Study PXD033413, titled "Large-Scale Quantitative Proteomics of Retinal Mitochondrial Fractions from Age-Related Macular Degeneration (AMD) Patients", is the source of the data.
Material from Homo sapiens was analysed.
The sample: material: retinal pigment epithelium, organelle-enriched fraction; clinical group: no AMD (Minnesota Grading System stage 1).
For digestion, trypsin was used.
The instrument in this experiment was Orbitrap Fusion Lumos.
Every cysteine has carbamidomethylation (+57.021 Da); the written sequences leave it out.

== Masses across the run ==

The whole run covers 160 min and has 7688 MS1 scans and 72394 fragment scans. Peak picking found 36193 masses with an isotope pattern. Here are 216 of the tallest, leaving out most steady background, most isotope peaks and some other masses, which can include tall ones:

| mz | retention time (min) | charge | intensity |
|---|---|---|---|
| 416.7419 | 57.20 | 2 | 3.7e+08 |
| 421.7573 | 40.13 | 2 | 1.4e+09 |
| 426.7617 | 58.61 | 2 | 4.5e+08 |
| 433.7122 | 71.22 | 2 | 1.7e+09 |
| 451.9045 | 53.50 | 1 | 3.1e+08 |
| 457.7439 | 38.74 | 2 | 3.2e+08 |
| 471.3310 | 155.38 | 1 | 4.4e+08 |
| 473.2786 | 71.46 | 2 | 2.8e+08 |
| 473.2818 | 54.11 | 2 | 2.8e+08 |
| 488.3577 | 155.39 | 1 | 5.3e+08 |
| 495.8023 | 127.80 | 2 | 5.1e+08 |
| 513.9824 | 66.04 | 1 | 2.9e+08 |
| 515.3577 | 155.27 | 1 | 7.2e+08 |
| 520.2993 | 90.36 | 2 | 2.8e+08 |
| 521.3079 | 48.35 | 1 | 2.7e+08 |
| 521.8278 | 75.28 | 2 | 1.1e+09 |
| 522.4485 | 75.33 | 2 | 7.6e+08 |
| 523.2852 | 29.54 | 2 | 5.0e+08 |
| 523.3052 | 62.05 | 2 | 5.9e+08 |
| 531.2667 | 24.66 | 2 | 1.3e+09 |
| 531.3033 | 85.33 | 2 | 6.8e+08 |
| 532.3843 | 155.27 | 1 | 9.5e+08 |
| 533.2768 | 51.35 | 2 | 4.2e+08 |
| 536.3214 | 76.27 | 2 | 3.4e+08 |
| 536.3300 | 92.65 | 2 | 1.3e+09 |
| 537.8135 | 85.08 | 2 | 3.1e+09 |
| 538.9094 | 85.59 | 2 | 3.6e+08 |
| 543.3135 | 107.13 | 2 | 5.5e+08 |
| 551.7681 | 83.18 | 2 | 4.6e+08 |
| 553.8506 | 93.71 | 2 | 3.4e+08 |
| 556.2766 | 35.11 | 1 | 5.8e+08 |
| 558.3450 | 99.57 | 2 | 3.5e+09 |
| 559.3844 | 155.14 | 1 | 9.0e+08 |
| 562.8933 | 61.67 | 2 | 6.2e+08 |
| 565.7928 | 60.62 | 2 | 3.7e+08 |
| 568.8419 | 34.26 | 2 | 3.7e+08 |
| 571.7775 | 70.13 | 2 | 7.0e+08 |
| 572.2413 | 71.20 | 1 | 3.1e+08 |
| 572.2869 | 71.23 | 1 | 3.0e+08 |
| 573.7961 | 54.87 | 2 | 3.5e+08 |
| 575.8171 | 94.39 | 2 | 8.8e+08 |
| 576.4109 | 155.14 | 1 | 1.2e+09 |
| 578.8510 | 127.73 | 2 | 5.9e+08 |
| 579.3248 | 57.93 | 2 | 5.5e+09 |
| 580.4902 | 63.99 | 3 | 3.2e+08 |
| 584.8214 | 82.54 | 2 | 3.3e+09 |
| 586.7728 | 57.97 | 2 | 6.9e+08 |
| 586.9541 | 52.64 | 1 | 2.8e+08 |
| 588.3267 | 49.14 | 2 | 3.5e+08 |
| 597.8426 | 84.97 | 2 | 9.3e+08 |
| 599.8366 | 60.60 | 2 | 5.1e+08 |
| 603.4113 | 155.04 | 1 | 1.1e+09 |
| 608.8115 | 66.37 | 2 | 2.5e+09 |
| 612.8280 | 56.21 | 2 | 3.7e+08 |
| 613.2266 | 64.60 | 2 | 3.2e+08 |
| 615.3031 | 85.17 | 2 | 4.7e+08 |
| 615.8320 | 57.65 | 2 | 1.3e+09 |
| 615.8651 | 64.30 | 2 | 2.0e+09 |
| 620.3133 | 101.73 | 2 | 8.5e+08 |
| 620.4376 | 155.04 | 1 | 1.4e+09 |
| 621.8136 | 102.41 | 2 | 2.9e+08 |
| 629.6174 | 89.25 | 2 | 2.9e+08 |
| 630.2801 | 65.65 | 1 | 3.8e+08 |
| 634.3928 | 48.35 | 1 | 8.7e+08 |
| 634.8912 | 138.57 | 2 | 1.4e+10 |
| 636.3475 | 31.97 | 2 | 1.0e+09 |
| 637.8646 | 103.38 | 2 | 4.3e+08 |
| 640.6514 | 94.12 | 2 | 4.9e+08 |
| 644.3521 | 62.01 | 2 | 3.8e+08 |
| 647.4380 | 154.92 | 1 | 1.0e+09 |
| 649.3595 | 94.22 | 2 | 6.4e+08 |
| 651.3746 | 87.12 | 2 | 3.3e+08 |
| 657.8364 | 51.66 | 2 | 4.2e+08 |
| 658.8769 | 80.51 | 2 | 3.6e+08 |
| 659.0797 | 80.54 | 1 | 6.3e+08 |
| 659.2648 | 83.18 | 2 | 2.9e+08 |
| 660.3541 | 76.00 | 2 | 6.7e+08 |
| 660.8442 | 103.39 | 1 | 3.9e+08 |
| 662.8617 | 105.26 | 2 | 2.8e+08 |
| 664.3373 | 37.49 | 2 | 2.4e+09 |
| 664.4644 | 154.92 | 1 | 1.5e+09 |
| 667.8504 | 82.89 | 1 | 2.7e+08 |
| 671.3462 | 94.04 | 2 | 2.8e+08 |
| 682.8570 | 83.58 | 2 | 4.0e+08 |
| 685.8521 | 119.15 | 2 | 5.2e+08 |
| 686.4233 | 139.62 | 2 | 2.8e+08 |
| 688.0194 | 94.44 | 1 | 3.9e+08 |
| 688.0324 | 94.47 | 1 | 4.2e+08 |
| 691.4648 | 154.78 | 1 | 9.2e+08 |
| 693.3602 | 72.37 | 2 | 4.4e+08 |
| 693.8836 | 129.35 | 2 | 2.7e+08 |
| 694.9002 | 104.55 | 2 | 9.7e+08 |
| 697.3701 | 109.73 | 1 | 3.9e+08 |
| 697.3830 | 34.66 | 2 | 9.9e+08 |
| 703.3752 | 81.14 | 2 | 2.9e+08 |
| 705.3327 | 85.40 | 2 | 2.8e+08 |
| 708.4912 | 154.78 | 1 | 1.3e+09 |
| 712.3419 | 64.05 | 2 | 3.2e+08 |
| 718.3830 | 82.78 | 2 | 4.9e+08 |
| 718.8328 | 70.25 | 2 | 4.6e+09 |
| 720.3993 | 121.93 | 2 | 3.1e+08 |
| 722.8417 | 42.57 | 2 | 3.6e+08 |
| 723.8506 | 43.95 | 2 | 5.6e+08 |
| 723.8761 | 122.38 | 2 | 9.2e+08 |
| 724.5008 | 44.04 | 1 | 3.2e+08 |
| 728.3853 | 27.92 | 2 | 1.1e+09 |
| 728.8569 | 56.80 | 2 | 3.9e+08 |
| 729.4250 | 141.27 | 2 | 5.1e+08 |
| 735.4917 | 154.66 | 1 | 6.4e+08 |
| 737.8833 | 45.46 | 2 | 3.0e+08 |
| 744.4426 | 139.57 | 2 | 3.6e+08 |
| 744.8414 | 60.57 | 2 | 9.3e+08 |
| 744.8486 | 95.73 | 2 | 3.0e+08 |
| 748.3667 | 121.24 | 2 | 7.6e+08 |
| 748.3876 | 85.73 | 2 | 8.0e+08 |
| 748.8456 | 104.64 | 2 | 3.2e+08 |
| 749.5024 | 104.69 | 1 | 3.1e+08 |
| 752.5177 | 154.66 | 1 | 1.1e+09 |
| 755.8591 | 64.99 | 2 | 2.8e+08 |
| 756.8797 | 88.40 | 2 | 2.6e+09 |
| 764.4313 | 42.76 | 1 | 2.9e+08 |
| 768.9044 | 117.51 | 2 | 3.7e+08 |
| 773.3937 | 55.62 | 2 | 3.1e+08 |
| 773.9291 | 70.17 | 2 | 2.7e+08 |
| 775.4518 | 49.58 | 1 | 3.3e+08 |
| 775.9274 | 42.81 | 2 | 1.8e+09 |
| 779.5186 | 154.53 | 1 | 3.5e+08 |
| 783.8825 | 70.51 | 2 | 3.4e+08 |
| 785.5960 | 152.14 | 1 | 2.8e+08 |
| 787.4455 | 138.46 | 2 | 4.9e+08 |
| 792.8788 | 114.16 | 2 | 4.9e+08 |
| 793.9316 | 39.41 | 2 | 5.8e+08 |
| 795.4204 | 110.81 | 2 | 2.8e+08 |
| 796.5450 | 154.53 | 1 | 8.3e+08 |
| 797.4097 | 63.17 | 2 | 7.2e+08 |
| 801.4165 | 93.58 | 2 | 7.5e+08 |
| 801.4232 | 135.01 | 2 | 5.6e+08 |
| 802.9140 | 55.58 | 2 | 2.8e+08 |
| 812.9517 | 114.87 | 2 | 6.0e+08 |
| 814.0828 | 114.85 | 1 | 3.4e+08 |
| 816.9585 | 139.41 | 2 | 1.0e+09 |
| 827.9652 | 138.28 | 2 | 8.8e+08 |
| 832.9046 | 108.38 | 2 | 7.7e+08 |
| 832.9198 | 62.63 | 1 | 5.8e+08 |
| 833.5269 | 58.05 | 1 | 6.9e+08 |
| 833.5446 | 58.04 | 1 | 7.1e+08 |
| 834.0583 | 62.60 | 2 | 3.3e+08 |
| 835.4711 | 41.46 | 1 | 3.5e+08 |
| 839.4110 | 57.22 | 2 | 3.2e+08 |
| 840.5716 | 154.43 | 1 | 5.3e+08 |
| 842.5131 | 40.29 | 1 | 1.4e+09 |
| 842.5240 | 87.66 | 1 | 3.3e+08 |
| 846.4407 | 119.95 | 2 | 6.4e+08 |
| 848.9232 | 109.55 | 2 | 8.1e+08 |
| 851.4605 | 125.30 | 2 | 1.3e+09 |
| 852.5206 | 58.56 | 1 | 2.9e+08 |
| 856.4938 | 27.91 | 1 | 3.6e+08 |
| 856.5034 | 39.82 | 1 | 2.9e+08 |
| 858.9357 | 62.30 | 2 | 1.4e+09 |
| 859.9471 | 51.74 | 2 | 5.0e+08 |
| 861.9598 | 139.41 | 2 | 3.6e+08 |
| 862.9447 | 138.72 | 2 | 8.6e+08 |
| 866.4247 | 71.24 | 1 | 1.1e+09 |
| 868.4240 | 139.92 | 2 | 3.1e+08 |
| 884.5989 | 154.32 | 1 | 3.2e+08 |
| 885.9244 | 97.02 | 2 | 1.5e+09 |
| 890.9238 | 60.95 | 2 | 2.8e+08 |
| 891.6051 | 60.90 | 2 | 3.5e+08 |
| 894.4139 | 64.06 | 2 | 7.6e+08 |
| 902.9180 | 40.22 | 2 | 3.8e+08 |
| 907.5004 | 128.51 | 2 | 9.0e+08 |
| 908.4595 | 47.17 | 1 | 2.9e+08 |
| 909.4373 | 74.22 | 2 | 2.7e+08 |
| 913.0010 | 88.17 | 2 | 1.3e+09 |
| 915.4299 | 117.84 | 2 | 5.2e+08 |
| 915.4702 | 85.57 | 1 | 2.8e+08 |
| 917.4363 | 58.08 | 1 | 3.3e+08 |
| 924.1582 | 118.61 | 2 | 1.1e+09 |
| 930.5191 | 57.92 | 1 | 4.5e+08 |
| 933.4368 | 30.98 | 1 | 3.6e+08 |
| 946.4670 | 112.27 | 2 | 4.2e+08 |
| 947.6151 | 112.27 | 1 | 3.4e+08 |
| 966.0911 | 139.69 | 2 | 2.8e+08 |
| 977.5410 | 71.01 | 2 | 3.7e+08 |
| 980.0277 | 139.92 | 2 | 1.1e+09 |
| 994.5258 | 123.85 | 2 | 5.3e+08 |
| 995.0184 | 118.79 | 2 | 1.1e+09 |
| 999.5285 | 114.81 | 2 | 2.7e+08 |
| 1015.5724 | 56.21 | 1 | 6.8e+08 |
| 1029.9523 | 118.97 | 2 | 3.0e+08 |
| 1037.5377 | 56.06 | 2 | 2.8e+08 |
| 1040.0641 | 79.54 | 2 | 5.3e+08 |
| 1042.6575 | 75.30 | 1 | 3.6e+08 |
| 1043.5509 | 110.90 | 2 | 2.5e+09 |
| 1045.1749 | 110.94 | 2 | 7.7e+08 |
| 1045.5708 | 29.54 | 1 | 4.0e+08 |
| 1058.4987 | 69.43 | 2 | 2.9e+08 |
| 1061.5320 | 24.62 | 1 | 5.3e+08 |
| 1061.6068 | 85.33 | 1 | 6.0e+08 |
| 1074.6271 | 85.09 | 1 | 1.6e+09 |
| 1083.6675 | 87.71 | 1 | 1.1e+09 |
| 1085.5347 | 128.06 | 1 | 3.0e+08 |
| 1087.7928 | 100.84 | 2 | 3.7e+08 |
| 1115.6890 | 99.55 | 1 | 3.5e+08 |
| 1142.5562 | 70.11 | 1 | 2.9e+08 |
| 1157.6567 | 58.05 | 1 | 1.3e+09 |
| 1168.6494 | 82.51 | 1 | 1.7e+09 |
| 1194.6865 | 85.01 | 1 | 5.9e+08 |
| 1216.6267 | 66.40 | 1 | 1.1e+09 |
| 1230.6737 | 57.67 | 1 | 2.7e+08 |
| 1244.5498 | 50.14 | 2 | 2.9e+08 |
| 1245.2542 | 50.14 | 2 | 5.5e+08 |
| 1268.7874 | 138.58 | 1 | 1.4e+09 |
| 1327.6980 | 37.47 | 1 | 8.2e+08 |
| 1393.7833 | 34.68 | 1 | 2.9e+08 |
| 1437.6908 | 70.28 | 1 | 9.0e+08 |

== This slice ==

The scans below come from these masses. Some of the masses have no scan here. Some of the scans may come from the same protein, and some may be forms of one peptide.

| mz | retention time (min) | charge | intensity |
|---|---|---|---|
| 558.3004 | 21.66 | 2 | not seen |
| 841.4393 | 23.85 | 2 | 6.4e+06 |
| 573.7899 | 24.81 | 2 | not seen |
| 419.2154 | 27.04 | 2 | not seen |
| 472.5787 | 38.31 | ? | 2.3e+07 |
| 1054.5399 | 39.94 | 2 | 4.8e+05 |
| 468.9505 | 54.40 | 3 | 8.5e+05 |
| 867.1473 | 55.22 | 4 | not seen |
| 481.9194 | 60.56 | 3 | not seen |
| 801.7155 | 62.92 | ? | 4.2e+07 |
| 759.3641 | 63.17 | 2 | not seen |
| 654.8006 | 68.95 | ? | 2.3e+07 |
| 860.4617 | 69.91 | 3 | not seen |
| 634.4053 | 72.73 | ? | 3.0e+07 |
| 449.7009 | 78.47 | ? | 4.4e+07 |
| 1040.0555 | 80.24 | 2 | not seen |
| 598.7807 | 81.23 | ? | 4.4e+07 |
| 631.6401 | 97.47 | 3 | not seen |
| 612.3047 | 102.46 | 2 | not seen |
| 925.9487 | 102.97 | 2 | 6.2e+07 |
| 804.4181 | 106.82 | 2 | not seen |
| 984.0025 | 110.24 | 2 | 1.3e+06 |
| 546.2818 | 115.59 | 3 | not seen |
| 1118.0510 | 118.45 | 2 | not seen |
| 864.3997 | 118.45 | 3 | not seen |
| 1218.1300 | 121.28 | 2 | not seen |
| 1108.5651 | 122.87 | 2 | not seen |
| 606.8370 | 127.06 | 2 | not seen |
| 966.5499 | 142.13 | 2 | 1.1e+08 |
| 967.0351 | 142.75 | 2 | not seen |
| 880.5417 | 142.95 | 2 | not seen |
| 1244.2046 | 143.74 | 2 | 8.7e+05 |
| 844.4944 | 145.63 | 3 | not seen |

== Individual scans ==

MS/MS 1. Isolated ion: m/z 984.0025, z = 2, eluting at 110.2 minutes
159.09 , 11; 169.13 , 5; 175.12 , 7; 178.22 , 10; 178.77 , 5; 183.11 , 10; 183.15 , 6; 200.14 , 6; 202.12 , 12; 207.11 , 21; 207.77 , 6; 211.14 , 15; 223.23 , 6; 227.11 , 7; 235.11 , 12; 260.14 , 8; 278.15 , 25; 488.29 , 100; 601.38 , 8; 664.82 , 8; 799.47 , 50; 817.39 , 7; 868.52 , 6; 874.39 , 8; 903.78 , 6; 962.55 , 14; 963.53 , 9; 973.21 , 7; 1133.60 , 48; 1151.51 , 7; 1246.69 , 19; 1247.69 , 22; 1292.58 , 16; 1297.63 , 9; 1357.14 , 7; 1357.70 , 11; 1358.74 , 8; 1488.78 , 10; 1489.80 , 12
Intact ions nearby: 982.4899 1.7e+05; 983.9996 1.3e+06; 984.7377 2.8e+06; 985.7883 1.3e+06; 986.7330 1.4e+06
First choice: SFSRN[+0.9840]QLGNYPTLPLMK
Certainty: leaning, 75%
Other contenders: SFSRNQ[+0.9840]LGNYPTLPLMK (doubtful, 10%)
Source protein: SAM and SH3 domain-containing protein 1 (SASH1, O94885)
Fragment ions (top candidate):
183.15: LP-CO internal
207.11: a2+
211.14: LP internal
235.11: b2+
260.14: y2-H2O+
278.15: y2+
488.29: y4+
601.38: y5+
799.47: y7+
817.39: b7-NH3+
874.39: b8-NH3+
962.55: y8+
1133.60: y10+
1151.51: b10-NH3+
1246.69: y11+
1247.69: y11+ 13C
1357.70: y12-NH3+

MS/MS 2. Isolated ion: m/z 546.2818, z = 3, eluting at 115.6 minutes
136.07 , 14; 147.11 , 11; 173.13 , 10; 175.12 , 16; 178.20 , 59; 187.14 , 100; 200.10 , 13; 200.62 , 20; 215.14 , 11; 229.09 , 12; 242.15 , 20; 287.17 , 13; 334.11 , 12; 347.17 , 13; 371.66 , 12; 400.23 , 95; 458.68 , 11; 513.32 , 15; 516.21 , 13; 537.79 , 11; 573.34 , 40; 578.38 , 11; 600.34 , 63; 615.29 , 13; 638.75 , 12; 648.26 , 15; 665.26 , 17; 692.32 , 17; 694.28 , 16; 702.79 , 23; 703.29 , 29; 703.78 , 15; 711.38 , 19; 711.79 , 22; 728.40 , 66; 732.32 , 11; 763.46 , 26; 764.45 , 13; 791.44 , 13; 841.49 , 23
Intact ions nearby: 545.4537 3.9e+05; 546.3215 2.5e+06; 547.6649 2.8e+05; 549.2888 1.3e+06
First choice: MSDVYSILQSIPQR
Certainty: confident, 99%
Source protein: Exostosin-2 (EXT2, Q93063)
Fragment ions:
136.07: imm. Y
175.12: y1+
200.62: y3++
334.11: b3+
400.23: y3+
513.32: y4+
600.34: y5+
665.26: b6-H2O+
711.38: y6-NH3+
728.40: y6+
841.49: y7+

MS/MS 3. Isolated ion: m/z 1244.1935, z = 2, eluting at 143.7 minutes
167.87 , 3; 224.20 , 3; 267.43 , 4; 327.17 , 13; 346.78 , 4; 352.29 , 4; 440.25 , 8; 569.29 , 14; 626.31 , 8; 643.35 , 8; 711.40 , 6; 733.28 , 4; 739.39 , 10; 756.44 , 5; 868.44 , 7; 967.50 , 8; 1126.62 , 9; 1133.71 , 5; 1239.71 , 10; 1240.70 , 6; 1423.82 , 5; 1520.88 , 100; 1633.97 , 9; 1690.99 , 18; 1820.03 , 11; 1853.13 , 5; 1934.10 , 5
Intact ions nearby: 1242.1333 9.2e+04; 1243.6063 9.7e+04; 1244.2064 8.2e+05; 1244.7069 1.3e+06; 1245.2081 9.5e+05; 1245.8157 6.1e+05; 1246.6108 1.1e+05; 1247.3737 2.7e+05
First choice: EVPTGALEGLPALLELQLSGNPLR
Certainty: fairly confident, 90%
Source protein: Chondroadherin-like protein (CHADL, Q6NUI6)
Fragment ions:
327.17: PTGA internal
440.25: PTGAL internal
569.29: PTGALE internal
643.35: y6+
756.44: y7+
967.50: b10+
1126.62: y10+
1239.71: y11+
1423.82: y13+
1520.88: y14+
1633.97: y15+
1690.99: y16+
1820.03: y17+

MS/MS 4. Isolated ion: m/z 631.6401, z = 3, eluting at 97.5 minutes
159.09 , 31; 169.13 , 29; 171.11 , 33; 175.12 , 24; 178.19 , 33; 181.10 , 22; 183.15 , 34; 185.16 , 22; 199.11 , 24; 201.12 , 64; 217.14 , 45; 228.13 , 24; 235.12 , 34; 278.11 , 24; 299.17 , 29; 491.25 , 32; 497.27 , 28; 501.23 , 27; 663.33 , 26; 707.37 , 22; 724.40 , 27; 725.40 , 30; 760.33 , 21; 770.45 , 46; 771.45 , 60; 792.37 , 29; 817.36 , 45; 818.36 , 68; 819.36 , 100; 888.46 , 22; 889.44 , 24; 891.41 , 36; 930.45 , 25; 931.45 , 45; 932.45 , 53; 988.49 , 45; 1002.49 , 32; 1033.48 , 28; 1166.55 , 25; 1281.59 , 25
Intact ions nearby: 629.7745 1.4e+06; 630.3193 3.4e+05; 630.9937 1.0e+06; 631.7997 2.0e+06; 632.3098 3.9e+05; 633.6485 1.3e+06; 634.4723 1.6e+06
First choice: LSFGLEDEPLETATKEN
Certainty: fairly confident, 90%
Source protein: Erlin-2 (ERLIN2, O94905)
Fragment ions:
201.12: b2+
491.25: y4+
663.33: y6+
792.37: y7+
891.41: b8+

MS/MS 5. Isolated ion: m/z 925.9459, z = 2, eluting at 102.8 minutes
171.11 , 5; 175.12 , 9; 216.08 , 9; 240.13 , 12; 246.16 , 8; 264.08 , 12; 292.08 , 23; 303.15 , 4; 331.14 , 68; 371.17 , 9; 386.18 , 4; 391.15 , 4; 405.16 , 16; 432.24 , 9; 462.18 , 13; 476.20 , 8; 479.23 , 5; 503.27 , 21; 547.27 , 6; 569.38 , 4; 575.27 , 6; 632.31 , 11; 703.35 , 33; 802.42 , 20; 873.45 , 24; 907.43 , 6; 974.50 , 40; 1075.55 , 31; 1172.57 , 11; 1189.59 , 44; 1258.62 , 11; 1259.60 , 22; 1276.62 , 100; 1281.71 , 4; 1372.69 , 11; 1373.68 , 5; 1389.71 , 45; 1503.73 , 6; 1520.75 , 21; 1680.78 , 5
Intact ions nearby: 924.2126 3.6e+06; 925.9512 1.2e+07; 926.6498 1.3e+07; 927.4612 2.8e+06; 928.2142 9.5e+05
First choice: AVCMLSNTTAVAEAWAR
Certainty: confident, 99%
Source protein: Tubulin alpha-1C chain (TUBA1C, Q9BQE3)
Fragment ions:
171.11: b2+
175.12: y1+
246.16: y2+
264.08: CM-CO internal
292.08: CM internal
303.15: a3+
331.14: b3+
391.15: VCM internal
405.16: CML internal
432.24: y3+
462.18: b4+
503.27: y4+
547.27: a5+
575.27: b5+
632.31: y5+
703.35: y6+
802.42: y7+
873.45: y8+
974.50: y9+
1075.55: y10+
1172.57: y11-NH3+
1189.59: y11+
1258.62: y12-H2O+
1259.60: y12-NH3+
1276.62: y12+
1372.69: y13-NH3+
1389.71: y13+
1503.73: y14-NH3+
1520.75: y14+
1680.78: y15+

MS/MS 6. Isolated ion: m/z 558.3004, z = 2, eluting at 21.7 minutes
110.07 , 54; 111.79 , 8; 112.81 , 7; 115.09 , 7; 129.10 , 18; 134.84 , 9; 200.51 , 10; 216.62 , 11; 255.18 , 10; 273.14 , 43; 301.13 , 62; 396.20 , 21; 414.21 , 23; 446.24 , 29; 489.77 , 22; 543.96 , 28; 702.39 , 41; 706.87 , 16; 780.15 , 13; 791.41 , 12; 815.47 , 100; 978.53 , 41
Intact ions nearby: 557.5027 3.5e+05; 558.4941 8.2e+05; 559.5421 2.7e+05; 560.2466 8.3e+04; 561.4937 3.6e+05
First choice: HYIQKPSSR
Certainty: confident, 99%
Source protein: UDP-glucose:glycoprotein glucosyltransferase 2 (UGGT2, Q9NYU1)
Fragment ions:
110.07: imm. H
273.14: a2+
301.13: b2+
396.20: b3-H2O+
414.21: b3+
446.24: y4+
489.77: y8++
702.39: y6+
815.47: y7+
978.53: y8+

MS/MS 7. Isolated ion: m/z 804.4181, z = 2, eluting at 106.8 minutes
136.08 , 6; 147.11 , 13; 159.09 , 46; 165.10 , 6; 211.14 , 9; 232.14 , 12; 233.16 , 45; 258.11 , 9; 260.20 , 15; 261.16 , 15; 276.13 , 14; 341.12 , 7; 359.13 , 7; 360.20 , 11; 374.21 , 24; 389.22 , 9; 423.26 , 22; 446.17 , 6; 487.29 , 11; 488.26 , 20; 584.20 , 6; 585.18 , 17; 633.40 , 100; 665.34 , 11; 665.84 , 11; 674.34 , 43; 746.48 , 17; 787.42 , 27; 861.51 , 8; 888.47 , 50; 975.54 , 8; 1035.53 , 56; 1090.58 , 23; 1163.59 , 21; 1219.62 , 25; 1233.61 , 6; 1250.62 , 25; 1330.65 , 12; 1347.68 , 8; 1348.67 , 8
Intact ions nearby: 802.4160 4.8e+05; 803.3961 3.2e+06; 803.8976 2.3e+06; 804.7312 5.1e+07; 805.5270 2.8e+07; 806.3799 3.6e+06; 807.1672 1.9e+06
First choice: LFQEDNDIPLYLK
Certainty: confident, 99%
Source protein: Cytochrome c oxidase subunit 7A1, mitochondrial (COX7A1, P24310)
Fragment ions:
136.08: imm. Y
147.11: y1+
211.14: IP internal
233.16: a2+
258.11: QE internal
260.20: y2+
261.16: b2+
276.13: FQ internal
374.21: PLY internal
389.22: b3+
423.26: y3+
487.29: IPLY internal
633.40: y5+
665.34: y11-H2O++
665.84: y11-H2O++ 13C
674.34: y11++
746.48: y6+
861.51: y7+
975.54: y8+
1090.58: y9+
1219.62: y10+
1347.68: y11+
1348.67: y11+ 13C
Another precursor seems to contribute: GDWSQFTLWQQGR, charge 2, m/z 804.88; its peaks: y2+ 232.14, b3+ 359.13, y3+ 360.20, b4+ 446.17, y4+ 488.26, y6+ 787.42, y7+ 888.47, y8+ 1035.53, y9+ 1163.59, y10+ 1250.62

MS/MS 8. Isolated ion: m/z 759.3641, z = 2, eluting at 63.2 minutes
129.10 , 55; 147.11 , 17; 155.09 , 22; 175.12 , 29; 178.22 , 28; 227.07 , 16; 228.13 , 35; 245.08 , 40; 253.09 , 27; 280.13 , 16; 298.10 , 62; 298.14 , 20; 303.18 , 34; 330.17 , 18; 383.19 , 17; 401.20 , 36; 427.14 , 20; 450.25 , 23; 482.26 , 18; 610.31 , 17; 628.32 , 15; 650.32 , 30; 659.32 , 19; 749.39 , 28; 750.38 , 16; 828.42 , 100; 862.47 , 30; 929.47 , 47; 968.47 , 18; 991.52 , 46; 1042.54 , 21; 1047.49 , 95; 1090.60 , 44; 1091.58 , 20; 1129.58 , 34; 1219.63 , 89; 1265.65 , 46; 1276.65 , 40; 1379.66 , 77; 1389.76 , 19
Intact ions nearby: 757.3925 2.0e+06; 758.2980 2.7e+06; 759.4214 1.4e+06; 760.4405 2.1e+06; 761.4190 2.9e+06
First choice: HCEVELVAEGAFR picked at isotope +1
Certainty: confident, 99%
Source protein: Chondroadherin-like protein (CHADL, Q6NUI6)
Fragment ions:
175.12: y1+
298.10: b2+
427.14: b3+
450.25: y4+
610.31: y11++
650.32: y6+
749.39: y7+
862.47: y8+
991.52: y9+
1090.60: y10+
1219.63: y11+
1379.66: y12+

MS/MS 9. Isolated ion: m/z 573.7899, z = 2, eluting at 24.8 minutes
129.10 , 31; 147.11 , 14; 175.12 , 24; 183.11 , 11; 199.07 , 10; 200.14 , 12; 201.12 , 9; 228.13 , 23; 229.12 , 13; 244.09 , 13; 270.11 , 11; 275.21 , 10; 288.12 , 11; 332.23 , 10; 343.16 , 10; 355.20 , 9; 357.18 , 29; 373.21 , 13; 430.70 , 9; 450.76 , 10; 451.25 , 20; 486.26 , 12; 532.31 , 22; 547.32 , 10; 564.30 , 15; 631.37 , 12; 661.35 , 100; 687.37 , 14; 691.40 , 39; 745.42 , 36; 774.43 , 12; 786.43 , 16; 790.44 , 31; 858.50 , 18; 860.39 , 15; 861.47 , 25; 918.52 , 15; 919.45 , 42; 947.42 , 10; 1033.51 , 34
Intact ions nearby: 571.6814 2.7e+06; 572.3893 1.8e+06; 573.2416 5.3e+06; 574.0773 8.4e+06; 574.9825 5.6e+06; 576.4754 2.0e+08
First choice: INEENTAISR
Certainty: confident, 99%
Source protein: UDP-glucose:glycoprotein glucosyltransferase 2 (UGGT2, Q9NYU1)
Fragment ions:
175.12: y1+
200.14: a2+
228.13: b2+
357.18: b3+
373.21: TAIS internal
547.32: y5+
919.45: y8+

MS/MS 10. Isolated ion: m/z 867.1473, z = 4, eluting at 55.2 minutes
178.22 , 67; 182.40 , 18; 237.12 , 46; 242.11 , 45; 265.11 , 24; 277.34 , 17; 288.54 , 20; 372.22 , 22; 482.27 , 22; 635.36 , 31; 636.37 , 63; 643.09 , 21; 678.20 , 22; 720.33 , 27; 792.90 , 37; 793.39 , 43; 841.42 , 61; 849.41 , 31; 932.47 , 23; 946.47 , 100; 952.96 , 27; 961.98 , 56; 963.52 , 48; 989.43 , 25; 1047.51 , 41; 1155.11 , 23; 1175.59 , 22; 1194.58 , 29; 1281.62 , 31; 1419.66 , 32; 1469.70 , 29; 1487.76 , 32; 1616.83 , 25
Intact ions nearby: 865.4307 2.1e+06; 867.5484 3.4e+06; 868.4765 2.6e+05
First choice: YSSSVSEQDSGLDGMPGSPPPSQPDPEHLDKPK
Certainty: tentative, 60%
Source protein: SAM and SH3 domain-containing protein 1 (SASH1, O94885), if the peptide is right
Fragment ions:
242.11: PGS internal
482.27: y8++
792.90: y14++
793.39: y14++ 13C
841.42: y15++
952.96: y18-H2O++
961.98: y18++
963.52: y8+
1047.51: y20-NH3++
1175.59: y10+
1419.66: y27-NH3++
1487.76: y13+
Another precursor seems to contribute: TYSTSFTPMYHAVTK, charge 2, m/z 867.41; its peaks: b2+ 265.11, y8+ 946.47, y10+ 1194.58, y11+ 1281.62, y13+ 1469.70

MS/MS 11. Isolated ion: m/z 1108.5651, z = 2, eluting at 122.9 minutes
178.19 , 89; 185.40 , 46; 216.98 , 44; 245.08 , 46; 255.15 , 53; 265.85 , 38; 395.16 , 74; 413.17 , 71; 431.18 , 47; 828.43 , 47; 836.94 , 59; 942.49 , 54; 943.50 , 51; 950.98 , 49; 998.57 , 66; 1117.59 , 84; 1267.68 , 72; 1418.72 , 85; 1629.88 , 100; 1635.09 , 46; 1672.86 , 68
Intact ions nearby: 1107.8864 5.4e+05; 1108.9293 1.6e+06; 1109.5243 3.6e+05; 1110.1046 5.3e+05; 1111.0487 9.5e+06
First choice: EDVSIPRSTLGDLDTVAGLEK picked at isotope +1
Certainty: tentative, 60%
Source protein: Myomegalin (PDE4DIP, Q5VU43), if the peptide is right
Fragment ions:
245.08: b2+
413.17: b4-H2O+
431.18: b4+
1117.59: y11+
1418.72: y14+

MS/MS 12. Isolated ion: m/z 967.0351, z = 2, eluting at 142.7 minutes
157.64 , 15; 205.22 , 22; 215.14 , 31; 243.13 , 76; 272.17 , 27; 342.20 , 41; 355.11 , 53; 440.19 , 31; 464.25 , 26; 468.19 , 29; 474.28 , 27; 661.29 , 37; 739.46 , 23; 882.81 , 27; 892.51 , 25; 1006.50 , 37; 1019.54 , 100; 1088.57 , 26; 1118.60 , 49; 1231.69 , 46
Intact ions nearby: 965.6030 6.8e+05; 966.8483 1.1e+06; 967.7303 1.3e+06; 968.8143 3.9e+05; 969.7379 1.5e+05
First choice: IEVVNFLVPN[+0.9840]AVYDIVK
Certainty: leaning, 80%
Source protein: Erlin-2 (ERLIN2, O94905), if the peptide is right
Fragment ions:
215.14: a2+
243.13: b2+
342.20: b3+
1019.54: y9+
1118.60: y10+
1231.69: y11+

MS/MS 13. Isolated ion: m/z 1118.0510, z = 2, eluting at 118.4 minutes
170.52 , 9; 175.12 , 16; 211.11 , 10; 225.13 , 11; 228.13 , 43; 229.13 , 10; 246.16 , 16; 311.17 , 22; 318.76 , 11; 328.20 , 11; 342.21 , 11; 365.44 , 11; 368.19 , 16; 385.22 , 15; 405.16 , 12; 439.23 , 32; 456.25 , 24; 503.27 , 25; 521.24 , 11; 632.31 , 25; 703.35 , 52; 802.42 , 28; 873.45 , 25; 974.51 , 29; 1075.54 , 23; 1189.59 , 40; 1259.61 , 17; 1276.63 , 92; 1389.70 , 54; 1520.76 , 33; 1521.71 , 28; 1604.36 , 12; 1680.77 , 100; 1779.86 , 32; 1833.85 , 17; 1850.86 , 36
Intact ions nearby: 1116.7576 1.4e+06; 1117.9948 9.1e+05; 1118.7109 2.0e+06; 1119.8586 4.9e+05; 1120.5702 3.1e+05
Against scan 5, this peptide measures about 384.21 Da heavier. The peaks in common include scan 5's y8+, y9+, y10+, y11+, y12+, y13+, y14+ and y15+.
First choice: VQ[+0.9840]RAVCMLSNTTAVAEAWAR
Certainty: fairly confident, 90%
Source protein: Tubulin alpha-1C chain (TUBA1C, Q9BQE3)
Fragment ions:
175.12: y1+
211.11: b2-H2O+
229.13: y2-NH3+
246.16: y2+
368.19: b3-NH3+
385.22: b3+
405.16: CML internal
439.23: b4-NH3+
456.25: b4+
503.27: y4+
632.31: y5+
703.35: y6+
802.42: y7+
873.45: y8+
974.51: y9+
1075.54: y10+
1189.59: y11+
1259.61: y12-NH3+
1276.63: y12+
1389.70: y13+
1520.76: y14+
1680.77: y15+
1779.86: y16+
1833.85: y17-NH3+
1850.86: y17+

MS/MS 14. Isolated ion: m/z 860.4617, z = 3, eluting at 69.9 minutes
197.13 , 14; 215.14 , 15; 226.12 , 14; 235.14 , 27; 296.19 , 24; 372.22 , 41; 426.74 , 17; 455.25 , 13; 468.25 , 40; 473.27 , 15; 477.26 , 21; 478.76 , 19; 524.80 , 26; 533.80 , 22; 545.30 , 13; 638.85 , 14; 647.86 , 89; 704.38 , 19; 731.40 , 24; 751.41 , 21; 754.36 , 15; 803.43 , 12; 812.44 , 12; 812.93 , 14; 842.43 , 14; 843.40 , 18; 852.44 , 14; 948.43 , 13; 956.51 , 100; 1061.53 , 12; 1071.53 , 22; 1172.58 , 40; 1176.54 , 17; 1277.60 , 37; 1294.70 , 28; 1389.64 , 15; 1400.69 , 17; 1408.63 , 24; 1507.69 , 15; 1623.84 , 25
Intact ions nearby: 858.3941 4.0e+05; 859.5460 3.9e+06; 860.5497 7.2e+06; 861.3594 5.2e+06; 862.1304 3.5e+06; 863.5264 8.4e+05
First choice: VASSRLHTTLLDITDPQSVQQAAK
Certainty: fairly confident, 90%
Source protein: Retinol dehydrogenase 5 (RDH5, Q92781)
Fragment ions:
197.13: TL-H2O internal
215.14: TL internal
226.12: PQ internal
426.74: b8++
468.25: b9-H2O++
477.26: b9++
478.76: y9++
524.80: b10-H2O++
533.80: b10++
545.30: y5+
638.85: b12-H2O++
647.86: b12++
731.40: y7+
751.41: b7+
803.43: b15-H2O++
812.44: b15++
842.43: y8-NH3+
852.44: b16-NH3++
956.51: y9+
1071.53: y10+
1172.58: y11+
1294.70: b12+
1400.69: y13+
1623.84: b15+

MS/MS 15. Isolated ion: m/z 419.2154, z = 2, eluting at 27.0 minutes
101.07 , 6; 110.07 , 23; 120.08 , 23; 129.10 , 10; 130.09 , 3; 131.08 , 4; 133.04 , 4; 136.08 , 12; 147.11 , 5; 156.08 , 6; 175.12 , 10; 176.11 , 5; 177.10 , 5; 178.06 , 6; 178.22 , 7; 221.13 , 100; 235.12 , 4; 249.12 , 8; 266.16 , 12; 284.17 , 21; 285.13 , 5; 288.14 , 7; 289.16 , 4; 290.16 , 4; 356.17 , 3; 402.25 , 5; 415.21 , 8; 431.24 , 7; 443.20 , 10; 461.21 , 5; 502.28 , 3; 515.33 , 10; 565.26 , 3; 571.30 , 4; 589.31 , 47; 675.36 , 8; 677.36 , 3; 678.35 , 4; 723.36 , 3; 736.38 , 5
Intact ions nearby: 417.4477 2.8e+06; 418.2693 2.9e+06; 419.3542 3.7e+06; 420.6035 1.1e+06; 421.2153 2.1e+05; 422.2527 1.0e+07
First choice: TFSAFHK
Certainty: confident, 99%
Source protein: UDP-glucose:glycoprotein glucosyltransferase 2 (UGGT2, Q9NYU1)
Fragment ions:
110.07: imm. H
120.08: imm. F
129.10: y1-H2O+
130.09: y1-NH3+
147.11: y1+
221.13: a2+
249.12: b2+
266.16: y2-H2O+
284.17: y2+
285.13: FH internal
356.17: AFH internal
431.24: y3+
443.20: SAFH internal
502.28: y4+
571.30: y5-H2O+
589.31: y5+
736.38: y6+

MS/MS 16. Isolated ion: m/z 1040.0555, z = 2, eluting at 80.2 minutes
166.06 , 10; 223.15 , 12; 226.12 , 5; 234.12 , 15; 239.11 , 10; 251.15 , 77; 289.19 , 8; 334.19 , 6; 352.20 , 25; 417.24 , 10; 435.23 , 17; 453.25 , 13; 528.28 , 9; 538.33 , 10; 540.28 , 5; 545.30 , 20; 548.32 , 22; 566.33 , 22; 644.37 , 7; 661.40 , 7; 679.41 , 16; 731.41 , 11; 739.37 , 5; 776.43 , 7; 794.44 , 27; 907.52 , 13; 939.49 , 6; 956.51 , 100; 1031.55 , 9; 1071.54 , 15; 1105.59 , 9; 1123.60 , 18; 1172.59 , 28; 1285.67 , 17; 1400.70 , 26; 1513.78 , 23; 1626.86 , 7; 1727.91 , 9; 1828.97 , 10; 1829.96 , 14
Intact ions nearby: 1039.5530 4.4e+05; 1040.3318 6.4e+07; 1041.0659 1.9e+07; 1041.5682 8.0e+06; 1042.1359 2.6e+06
Against scan 14, the neutral mass is about 500.27 Da lighter. Recurring here: scan 14's y5+, y7+, y9+, y10+, y11+ and y13+. Shifted by that mass: that scan's b7+ to 251.15 (b2+ here), b12+ to 794.44 (b7+ here).
First choice: LHTTLLDITDPQSVQQAAK
Certainty: confident, 99%
Source protein: Retinol dehydrogenase 5 (RDH5, Q92781)
Fragment ions:
223.15: a2+
226.12: PQ internal
239.11: HT internal
251.15: b2+
289.19: y3+
334.19: b3-H2O+
352.20: b3+
417.24: y4+
435.23: b4-H2O+
453.25: b4+
528.28: y5-NH3+
538.33: a5+
540.28: PQSVQ internal
545.30: y5+
548.32: b5-H2O+
566.33: b5+
644.37: y6+
661.40: b6-H2O+
679.41: b6+
731.41: y7+
776.43: b7-H2O+
794.44: b7+
907.52: b8+
939.49: y9-NH3+
956.51: y9+
1031.55: p-NH3++
1071.54: y10+
1105.59: b10-H2O+
1123.60: b10+
1172.59: y11+
1285.67: y12+
1400.70: y13+
1513.78: y14+
1626.86: y15+
1727.91: y16+
1828.97: y17+
1829.96: y17+ 13C

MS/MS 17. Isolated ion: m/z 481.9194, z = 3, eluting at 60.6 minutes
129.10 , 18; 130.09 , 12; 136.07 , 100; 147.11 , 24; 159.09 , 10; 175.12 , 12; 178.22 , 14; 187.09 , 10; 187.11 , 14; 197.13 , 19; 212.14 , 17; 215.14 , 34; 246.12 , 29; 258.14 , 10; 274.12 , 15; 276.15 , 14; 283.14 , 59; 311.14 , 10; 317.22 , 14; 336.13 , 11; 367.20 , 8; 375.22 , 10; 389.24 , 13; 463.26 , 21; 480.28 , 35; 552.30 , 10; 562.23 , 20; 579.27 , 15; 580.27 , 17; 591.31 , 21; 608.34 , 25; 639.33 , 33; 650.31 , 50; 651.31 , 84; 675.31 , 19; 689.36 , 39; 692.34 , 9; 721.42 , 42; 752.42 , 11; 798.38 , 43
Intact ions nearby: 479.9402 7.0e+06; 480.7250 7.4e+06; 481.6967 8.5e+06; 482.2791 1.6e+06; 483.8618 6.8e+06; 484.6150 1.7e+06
First choice: QSHPEIISYLEK
Certainty: confident, 99%
Source protein: LETM1 domain-containing protein 1 (LETMD1, Q6P1Q0)
Fragment ions:
129.10: y1-H2O+
130.09: y1-NH3+
136.07: imm. Y
147.11: y1+
258.14: y2-H2O+
276.15: y2+
336.13: b3-NH3+
389.24: y3+
552.30: y4+
562.23: b5-NH3+
639.33: y5+
675.31: b6-NH3+
692.34: b6+
752.42: y6+

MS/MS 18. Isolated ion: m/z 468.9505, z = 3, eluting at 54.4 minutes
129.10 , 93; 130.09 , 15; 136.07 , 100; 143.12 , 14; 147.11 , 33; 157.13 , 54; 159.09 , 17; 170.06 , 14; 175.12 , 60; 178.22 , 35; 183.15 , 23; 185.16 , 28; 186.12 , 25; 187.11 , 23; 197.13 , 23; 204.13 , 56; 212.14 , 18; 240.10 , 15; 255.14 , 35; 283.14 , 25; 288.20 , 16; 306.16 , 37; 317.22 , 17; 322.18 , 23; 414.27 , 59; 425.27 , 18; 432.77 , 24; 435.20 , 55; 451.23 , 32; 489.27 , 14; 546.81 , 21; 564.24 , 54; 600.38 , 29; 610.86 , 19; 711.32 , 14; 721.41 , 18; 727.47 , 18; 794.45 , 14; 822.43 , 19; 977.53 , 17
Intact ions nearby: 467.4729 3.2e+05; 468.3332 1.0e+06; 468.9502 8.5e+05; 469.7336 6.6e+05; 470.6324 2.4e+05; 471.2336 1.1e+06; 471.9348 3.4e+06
First choice: ALKPMHSLIPLGK
Certainty: confident, 99%
Source protein: Lipopolysaccharide-responsive and beige-like anchor protein (LRBA, P50851)
Fragment ions:
129.10: y1-H2O+
130.09: y1-NH3+
147.11: y1+
157.13: a2+
186.12: y2-H2O+
187.11: y2-NH3+
197.13: b4-NH3++
204.13: y2+
317.22: y3+
414.27: y4+
432.77: y8++
546.81: y10++
610.86: y11++
727.47: y7+

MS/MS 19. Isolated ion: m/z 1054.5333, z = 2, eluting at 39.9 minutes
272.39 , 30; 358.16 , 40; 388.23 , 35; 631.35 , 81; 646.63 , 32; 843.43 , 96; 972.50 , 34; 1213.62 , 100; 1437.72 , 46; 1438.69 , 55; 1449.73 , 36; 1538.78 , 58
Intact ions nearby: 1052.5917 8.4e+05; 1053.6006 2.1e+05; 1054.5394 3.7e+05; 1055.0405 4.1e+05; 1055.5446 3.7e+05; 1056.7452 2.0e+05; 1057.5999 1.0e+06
First choice: LDEVITSHGAIEPDKDNVR
Certainty: fairly confident, 90%
Source protein: Glycylpeptide N-tetradecanoyltransferase 2 (NMT2, O60551)
Fragment ions:
358.16: b3+
388.23: y3+
631.35: y5+
843.43: y7+
1213.62: y11+
1437.72: y13+
1538.78: y14+

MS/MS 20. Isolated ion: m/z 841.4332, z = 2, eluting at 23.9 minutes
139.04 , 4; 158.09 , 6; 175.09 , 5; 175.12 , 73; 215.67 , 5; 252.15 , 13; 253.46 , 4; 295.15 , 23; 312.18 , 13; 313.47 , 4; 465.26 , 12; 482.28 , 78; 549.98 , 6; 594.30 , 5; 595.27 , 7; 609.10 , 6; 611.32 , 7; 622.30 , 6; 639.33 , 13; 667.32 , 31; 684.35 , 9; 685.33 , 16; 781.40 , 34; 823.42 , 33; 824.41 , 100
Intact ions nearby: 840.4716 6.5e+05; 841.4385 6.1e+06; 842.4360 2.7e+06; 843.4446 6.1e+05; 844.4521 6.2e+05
First choice: unknown

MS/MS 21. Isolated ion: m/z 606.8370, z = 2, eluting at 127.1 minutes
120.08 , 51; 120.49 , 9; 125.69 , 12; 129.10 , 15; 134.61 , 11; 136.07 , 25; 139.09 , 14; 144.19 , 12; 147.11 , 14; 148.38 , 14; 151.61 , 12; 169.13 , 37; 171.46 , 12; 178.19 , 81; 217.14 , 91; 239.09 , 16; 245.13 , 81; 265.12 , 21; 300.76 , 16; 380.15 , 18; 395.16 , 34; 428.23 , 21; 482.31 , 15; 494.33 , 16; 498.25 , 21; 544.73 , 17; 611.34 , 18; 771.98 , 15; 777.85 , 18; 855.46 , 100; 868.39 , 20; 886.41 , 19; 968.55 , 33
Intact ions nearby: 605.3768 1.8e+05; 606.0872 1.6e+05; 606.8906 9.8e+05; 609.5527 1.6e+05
First choice: LMLPFITSYK
Certainty: confident, 99%
Source protein: Erlin-2 (ERLIN2, O94905)
Fragment ions:
120.08: imm. F
129.10: y1-H2O+
136.07: imm. Y
147.11: y1+
217.14: a2+
245.13: b2+
428.23: y7++
498.25: y4+
611.34: y5+
855.46: y7+

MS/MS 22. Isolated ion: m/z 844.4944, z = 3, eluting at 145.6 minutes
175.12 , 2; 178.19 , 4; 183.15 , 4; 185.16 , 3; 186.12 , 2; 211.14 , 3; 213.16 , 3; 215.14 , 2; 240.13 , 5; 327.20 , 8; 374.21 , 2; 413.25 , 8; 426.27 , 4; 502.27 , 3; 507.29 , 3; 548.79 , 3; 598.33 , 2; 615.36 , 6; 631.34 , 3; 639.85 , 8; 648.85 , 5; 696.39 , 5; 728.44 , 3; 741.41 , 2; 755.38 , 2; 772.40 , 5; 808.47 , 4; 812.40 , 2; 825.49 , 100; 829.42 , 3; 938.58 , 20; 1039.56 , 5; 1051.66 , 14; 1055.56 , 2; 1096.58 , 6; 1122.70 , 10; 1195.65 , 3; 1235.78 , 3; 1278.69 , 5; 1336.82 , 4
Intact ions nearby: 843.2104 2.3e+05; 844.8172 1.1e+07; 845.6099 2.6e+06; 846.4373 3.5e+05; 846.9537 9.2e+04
First choice: VLNVNTMGPIGVTLALLPLLQQAR
Certainty: confident, 99%
Source protein: Retinol dehydrogenase 5 (RDH5, Q92781)
Fragment ions:
175.12: y1+
183.15: PI-CO internal
185.16: a2+
211.14: PI internal
213.16: b2+
215.14: TL internal
327.20: b3+
374.21: y3+
413.25: y7++
426.27: b4+
502.27: y4+
598.33: y5-NH3+
615.36: y5+
728.44: y6+
755.38: b7-NH3+
772.40: b7+
808.47: y7-NH3+
812.40: b8-NH3+
825.49: y7+
829.42: b8+
938.58: y8+
1039.56: b10+
1051.66: y9+
1096.58: b11+
1122.70: y10+
1195.65: b12+
1235.78: y11+
1278.69: b13-H2O+
1336.82: y12+

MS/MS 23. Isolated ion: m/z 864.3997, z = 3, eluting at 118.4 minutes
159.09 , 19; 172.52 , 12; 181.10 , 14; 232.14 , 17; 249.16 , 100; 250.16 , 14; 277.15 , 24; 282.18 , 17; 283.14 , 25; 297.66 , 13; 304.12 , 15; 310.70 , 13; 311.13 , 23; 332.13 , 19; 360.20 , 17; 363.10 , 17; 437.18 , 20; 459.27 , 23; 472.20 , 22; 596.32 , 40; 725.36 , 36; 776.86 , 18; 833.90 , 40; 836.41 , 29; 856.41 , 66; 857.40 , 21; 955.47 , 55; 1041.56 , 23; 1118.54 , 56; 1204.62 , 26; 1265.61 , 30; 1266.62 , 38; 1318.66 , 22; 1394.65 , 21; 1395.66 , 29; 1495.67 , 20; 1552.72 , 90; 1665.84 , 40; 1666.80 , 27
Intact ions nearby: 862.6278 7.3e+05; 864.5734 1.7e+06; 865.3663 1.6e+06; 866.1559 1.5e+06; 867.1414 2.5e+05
First choice: LYCSDTSVIGTEFYVMEHVQGR
Certainty: confident, 99%
Source protein: Acyl-CoA dehydrogenase family member 11 (ACAD11, Q709F0)
Fragment ions:
232.14: y2+
249.16: a2+
277.15: b2+
360.20: y3+
363.10: CSD internal
459.27: y4+
596.32: y5+
725.36: y6+
776.86: y13++
856.41: y7+
955.47: y8+
1118.54: y9+
1265.61: y10+
1266.62: y10+ 13C
1394.65: y11+
1552.72: y13+

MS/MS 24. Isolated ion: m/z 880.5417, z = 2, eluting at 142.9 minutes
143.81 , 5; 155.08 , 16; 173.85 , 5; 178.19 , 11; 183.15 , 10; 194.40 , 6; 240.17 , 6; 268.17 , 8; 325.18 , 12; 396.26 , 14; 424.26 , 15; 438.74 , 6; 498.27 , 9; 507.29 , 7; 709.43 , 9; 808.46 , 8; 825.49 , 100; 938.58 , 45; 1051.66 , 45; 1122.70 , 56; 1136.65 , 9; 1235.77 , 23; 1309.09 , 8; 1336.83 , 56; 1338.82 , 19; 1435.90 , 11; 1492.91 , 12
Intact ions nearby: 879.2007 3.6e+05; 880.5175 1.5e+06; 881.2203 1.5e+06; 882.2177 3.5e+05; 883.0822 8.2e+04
Compared with scan 22, this peptide measures about 771.39 Da lighter. Recurring here: that scan's y7+, y8+, y9+, y10+, y11+ and y12+. Moved by the same mass: that scan's b10+ to 268.17 (b3+ here), b11+ to 325.18 (b4+ here), b12+ to 424.26 (b5+ here).
First choice: GPIGVTLALLPLLQQAR
Certainty: confident, 99%
Source protein: Retinol dehydrogenase 5 (RDH5, Q92781)
Fragment ions:
155.08: b2+
240.17: a3+
268.17: b3+
325.18: b4+
396.26: a5+
424.26: b5+
507.29: b6-H2O+
709.43: b8+
825.49: y7+
938.58: y8+
1051.66: y9+
1122.70: y10+
1235.77: y11+
1336.83: y12+
1435.90: y13+
1492.91: y14+

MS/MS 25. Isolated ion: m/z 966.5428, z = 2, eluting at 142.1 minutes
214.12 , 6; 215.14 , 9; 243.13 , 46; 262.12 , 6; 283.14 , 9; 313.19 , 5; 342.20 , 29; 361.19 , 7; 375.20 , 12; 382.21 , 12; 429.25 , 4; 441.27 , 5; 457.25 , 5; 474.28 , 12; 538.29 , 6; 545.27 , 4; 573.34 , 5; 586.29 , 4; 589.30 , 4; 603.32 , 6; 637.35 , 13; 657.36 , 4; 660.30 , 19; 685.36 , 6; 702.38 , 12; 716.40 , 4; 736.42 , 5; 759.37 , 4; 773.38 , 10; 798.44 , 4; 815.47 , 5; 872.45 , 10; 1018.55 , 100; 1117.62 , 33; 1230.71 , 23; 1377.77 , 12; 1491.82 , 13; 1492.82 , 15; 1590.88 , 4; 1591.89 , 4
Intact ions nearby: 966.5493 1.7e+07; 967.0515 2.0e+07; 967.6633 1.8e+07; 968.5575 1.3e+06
First choice: IEVVNFLVPNAVYDIVK
Certainty: confident, 99%
Source protein: Erlin-2 (ERLIN2, O94905)
Fragment ions:
214.12: VN internal
215.14: a2+
243.13: b2+
262.12: NF internal
283.14: PNA internal
313.19: VVN internal
342.20: b3+
361.19: VNF internal
375.20: NFL internal
382.21: VPNA internal
441.27: b4+
538.29: b5-NH3+
545.27: PNAVY internal
637.35: y5+
660.30: PNAVYD internal
685.36: b6-NH3+
702.38: b6+
736.42: y6+
798.44: b7-NH3+
815.47: b7+
1018.55: y9+
1117.62: y10+
1230.71: y11+
1377.77: y12+
1491.82: y13+
1492.82: y13+ 13C
1590.88: y14+
1591.89: y14+ 13C

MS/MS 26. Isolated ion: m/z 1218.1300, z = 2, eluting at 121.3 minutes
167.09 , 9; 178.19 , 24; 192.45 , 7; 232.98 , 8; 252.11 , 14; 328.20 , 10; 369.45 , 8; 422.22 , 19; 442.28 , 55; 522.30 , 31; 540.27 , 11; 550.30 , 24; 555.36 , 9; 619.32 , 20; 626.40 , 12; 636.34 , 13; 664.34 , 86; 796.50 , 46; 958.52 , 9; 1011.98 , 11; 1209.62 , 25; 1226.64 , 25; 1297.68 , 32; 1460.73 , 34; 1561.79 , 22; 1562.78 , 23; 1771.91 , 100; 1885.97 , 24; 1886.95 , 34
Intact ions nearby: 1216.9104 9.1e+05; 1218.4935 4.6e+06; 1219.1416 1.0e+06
First choice: LELGHNPLTYAGEEDGLALPGLR
Certainty: fairly confident, 90%
Source protein: Chondroadherin-like protein (CHADL, Q6NUI6)
Fragment ions:
252.11: HN internal
328.20: y3-NH3+
422.22: LGHN internal
442.28: y4+
522.30: a5+
550.30: b5+
555.36: y5+
626.40: y6+
636.34: a6+
664.34: b6+
796.50: y8+
1209.62: b11+
1226.64: y12+
1297.68: y13+
1460.73: y14+
1561.79: y15+
1771.91: y17+
1885.97: y18+

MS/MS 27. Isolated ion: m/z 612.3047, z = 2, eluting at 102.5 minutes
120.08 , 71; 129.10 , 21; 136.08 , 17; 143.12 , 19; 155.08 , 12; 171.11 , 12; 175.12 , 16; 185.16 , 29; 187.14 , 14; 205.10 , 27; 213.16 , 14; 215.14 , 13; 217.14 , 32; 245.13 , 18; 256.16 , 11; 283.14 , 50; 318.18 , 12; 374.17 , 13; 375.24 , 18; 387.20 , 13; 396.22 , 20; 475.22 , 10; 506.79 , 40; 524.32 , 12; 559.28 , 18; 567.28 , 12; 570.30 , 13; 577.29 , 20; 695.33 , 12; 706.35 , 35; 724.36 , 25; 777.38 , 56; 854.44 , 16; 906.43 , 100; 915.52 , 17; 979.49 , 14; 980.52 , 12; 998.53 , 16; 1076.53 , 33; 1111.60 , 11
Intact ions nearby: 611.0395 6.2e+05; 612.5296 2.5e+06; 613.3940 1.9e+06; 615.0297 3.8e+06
First choice: FGLEAFSD[-18.0106]SLR
Certainty: leaning, 70%
Other contenders: FGLEAFS[-18.0106]DSLR (doubtful, 20%)
The doubt is over which residue is modified.
Source protein: Retinol dehydrogenase 5 (RDH5, Q92781)
Fragment ions (top candidate):
120.08: imm. F
143.12: GL-CO internal
171.11: GL internal
175.12: y1+
205.10: b2+
318.18: b3+
375.24: y3+
559.28: y5+
706.35: y6+
777.38: y7+
906.43: y8+
1076.53: y10+

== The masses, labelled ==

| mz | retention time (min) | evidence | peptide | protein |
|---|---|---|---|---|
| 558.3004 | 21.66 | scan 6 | HYIQKPSSR | UGGT2 |
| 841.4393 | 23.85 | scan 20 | unknown | - |
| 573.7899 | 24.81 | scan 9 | INEENTAISR | UGGT2 |
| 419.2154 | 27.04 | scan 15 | TFSAFHK | UGGT2 |
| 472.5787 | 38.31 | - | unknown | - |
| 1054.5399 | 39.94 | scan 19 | LDEVITSHGAIEPDKDNVR | NMT2 |
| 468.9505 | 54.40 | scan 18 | ALKPMHSLIPLGK | LRBA |
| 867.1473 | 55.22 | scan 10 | YSSSVSEQDSGLDGMPGSPPPSQPDPEHLDKPK (uncertain) | SASH1, if the peptide is right |
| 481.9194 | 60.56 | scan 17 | QSHPEIISYLEK | LETMD1 |
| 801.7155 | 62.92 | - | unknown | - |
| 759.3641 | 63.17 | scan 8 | HCEVELVAEGAFR picked at isotope +1 | CHADL |
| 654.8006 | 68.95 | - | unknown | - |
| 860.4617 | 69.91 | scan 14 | VASSRLHTTLLDITDPQSVQQAAK | RDH5 |
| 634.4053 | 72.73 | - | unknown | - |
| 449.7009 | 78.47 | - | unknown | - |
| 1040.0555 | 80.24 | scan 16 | LHTTLLDITDPQSVQQAAK | RDH5 |
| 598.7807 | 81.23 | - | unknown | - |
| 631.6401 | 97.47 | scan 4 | LSFGLEDEPLETATKEN | ERLIN2 |
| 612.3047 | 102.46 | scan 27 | FGLEAFSD[-18.0106]SLR (site uncertain) | RDH5 |
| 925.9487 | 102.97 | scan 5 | AVCMLSNTTAVAEAWAR | TUBA1C |
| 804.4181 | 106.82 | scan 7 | LFQEDNDIPLYLK | COX7A1 |
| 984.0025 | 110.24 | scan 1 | SFSRN[+0.9840]QLGNYPTLPLMK (uncertain) | SASH1 |
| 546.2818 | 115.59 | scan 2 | MSDVYSILQSIPQR | EXT2 |
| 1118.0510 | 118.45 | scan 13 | VQ[+0.9840]RAVCMLSNTTAVAEAWAR | TUBA1C |
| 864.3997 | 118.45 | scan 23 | LYCSDTSVIGTEFYVMEHVQGR | ACAD11 |
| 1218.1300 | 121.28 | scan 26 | LELGHNPLTYAGEEDGLALPGLR | CHADL |
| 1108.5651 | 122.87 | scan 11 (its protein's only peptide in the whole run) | EDVSIPRSTLGDLDTVAGLEK picked at isotope +1 (uncertain) | PDE4DIP, if the peptide is right (rests on one peptide) |
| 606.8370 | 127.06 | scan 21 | LMLPFITSYK | ERLIN2 |
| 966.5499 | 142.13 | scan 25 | IEVVNFLVPNAVYDIVK | ERLIN2 |
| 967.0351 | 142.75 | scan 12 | IEVVNFLVPN[+0.9840]AVYDIVK (uncertain) | ERLIN2, if the peptide is right |
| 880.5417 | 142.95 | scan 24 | GPIGVTLALLPLLQQAR | RDH5 |
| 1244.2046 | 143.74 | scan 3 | EVPTGALEGLPALLELQLSGNPLR | CHADL |
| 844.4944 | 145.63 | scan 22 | VLNVNTMGPIGVTLALLPLLQQAR | RDH5 |

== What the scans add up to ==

- Scans 3, 8 and 26: 3 peptides of Chondroadherin-like protein (CHADL, Q6NUI6). These scans cover residues 95-107, 235-257 and 583-606 of its 762 residues.
- Scans 4, 21 and 25: 3 peptides of Erlin-2 (ERLIN2, O94905). These scans cover residues 51-60, 89-105 and 323-339 of its 339 residues. Scan 12 may belong here too.
- Scans 5 and 13: 2 peptides of Tubulin alpha-1C chain (TUBA1C, Q9BQE3). These scans cover residues 371-390 of its 449 residues.
- Scans 6, 9 and 15: 3 peptides of UDP-glucose:glycoprotein glucosyltransferase 2 (UGGT2, Q9NYU1). These scans cover residues 194-200, 217-225 and 783-792 of its 1516 residues.
- Scans 14, 16, 22, 24 and 27: 5 peptides of Retinol dehydrogenase 5 (RDH5, Q92781). These scans cover residues 71-94, 132-155 and 180-190 of its 318 residues.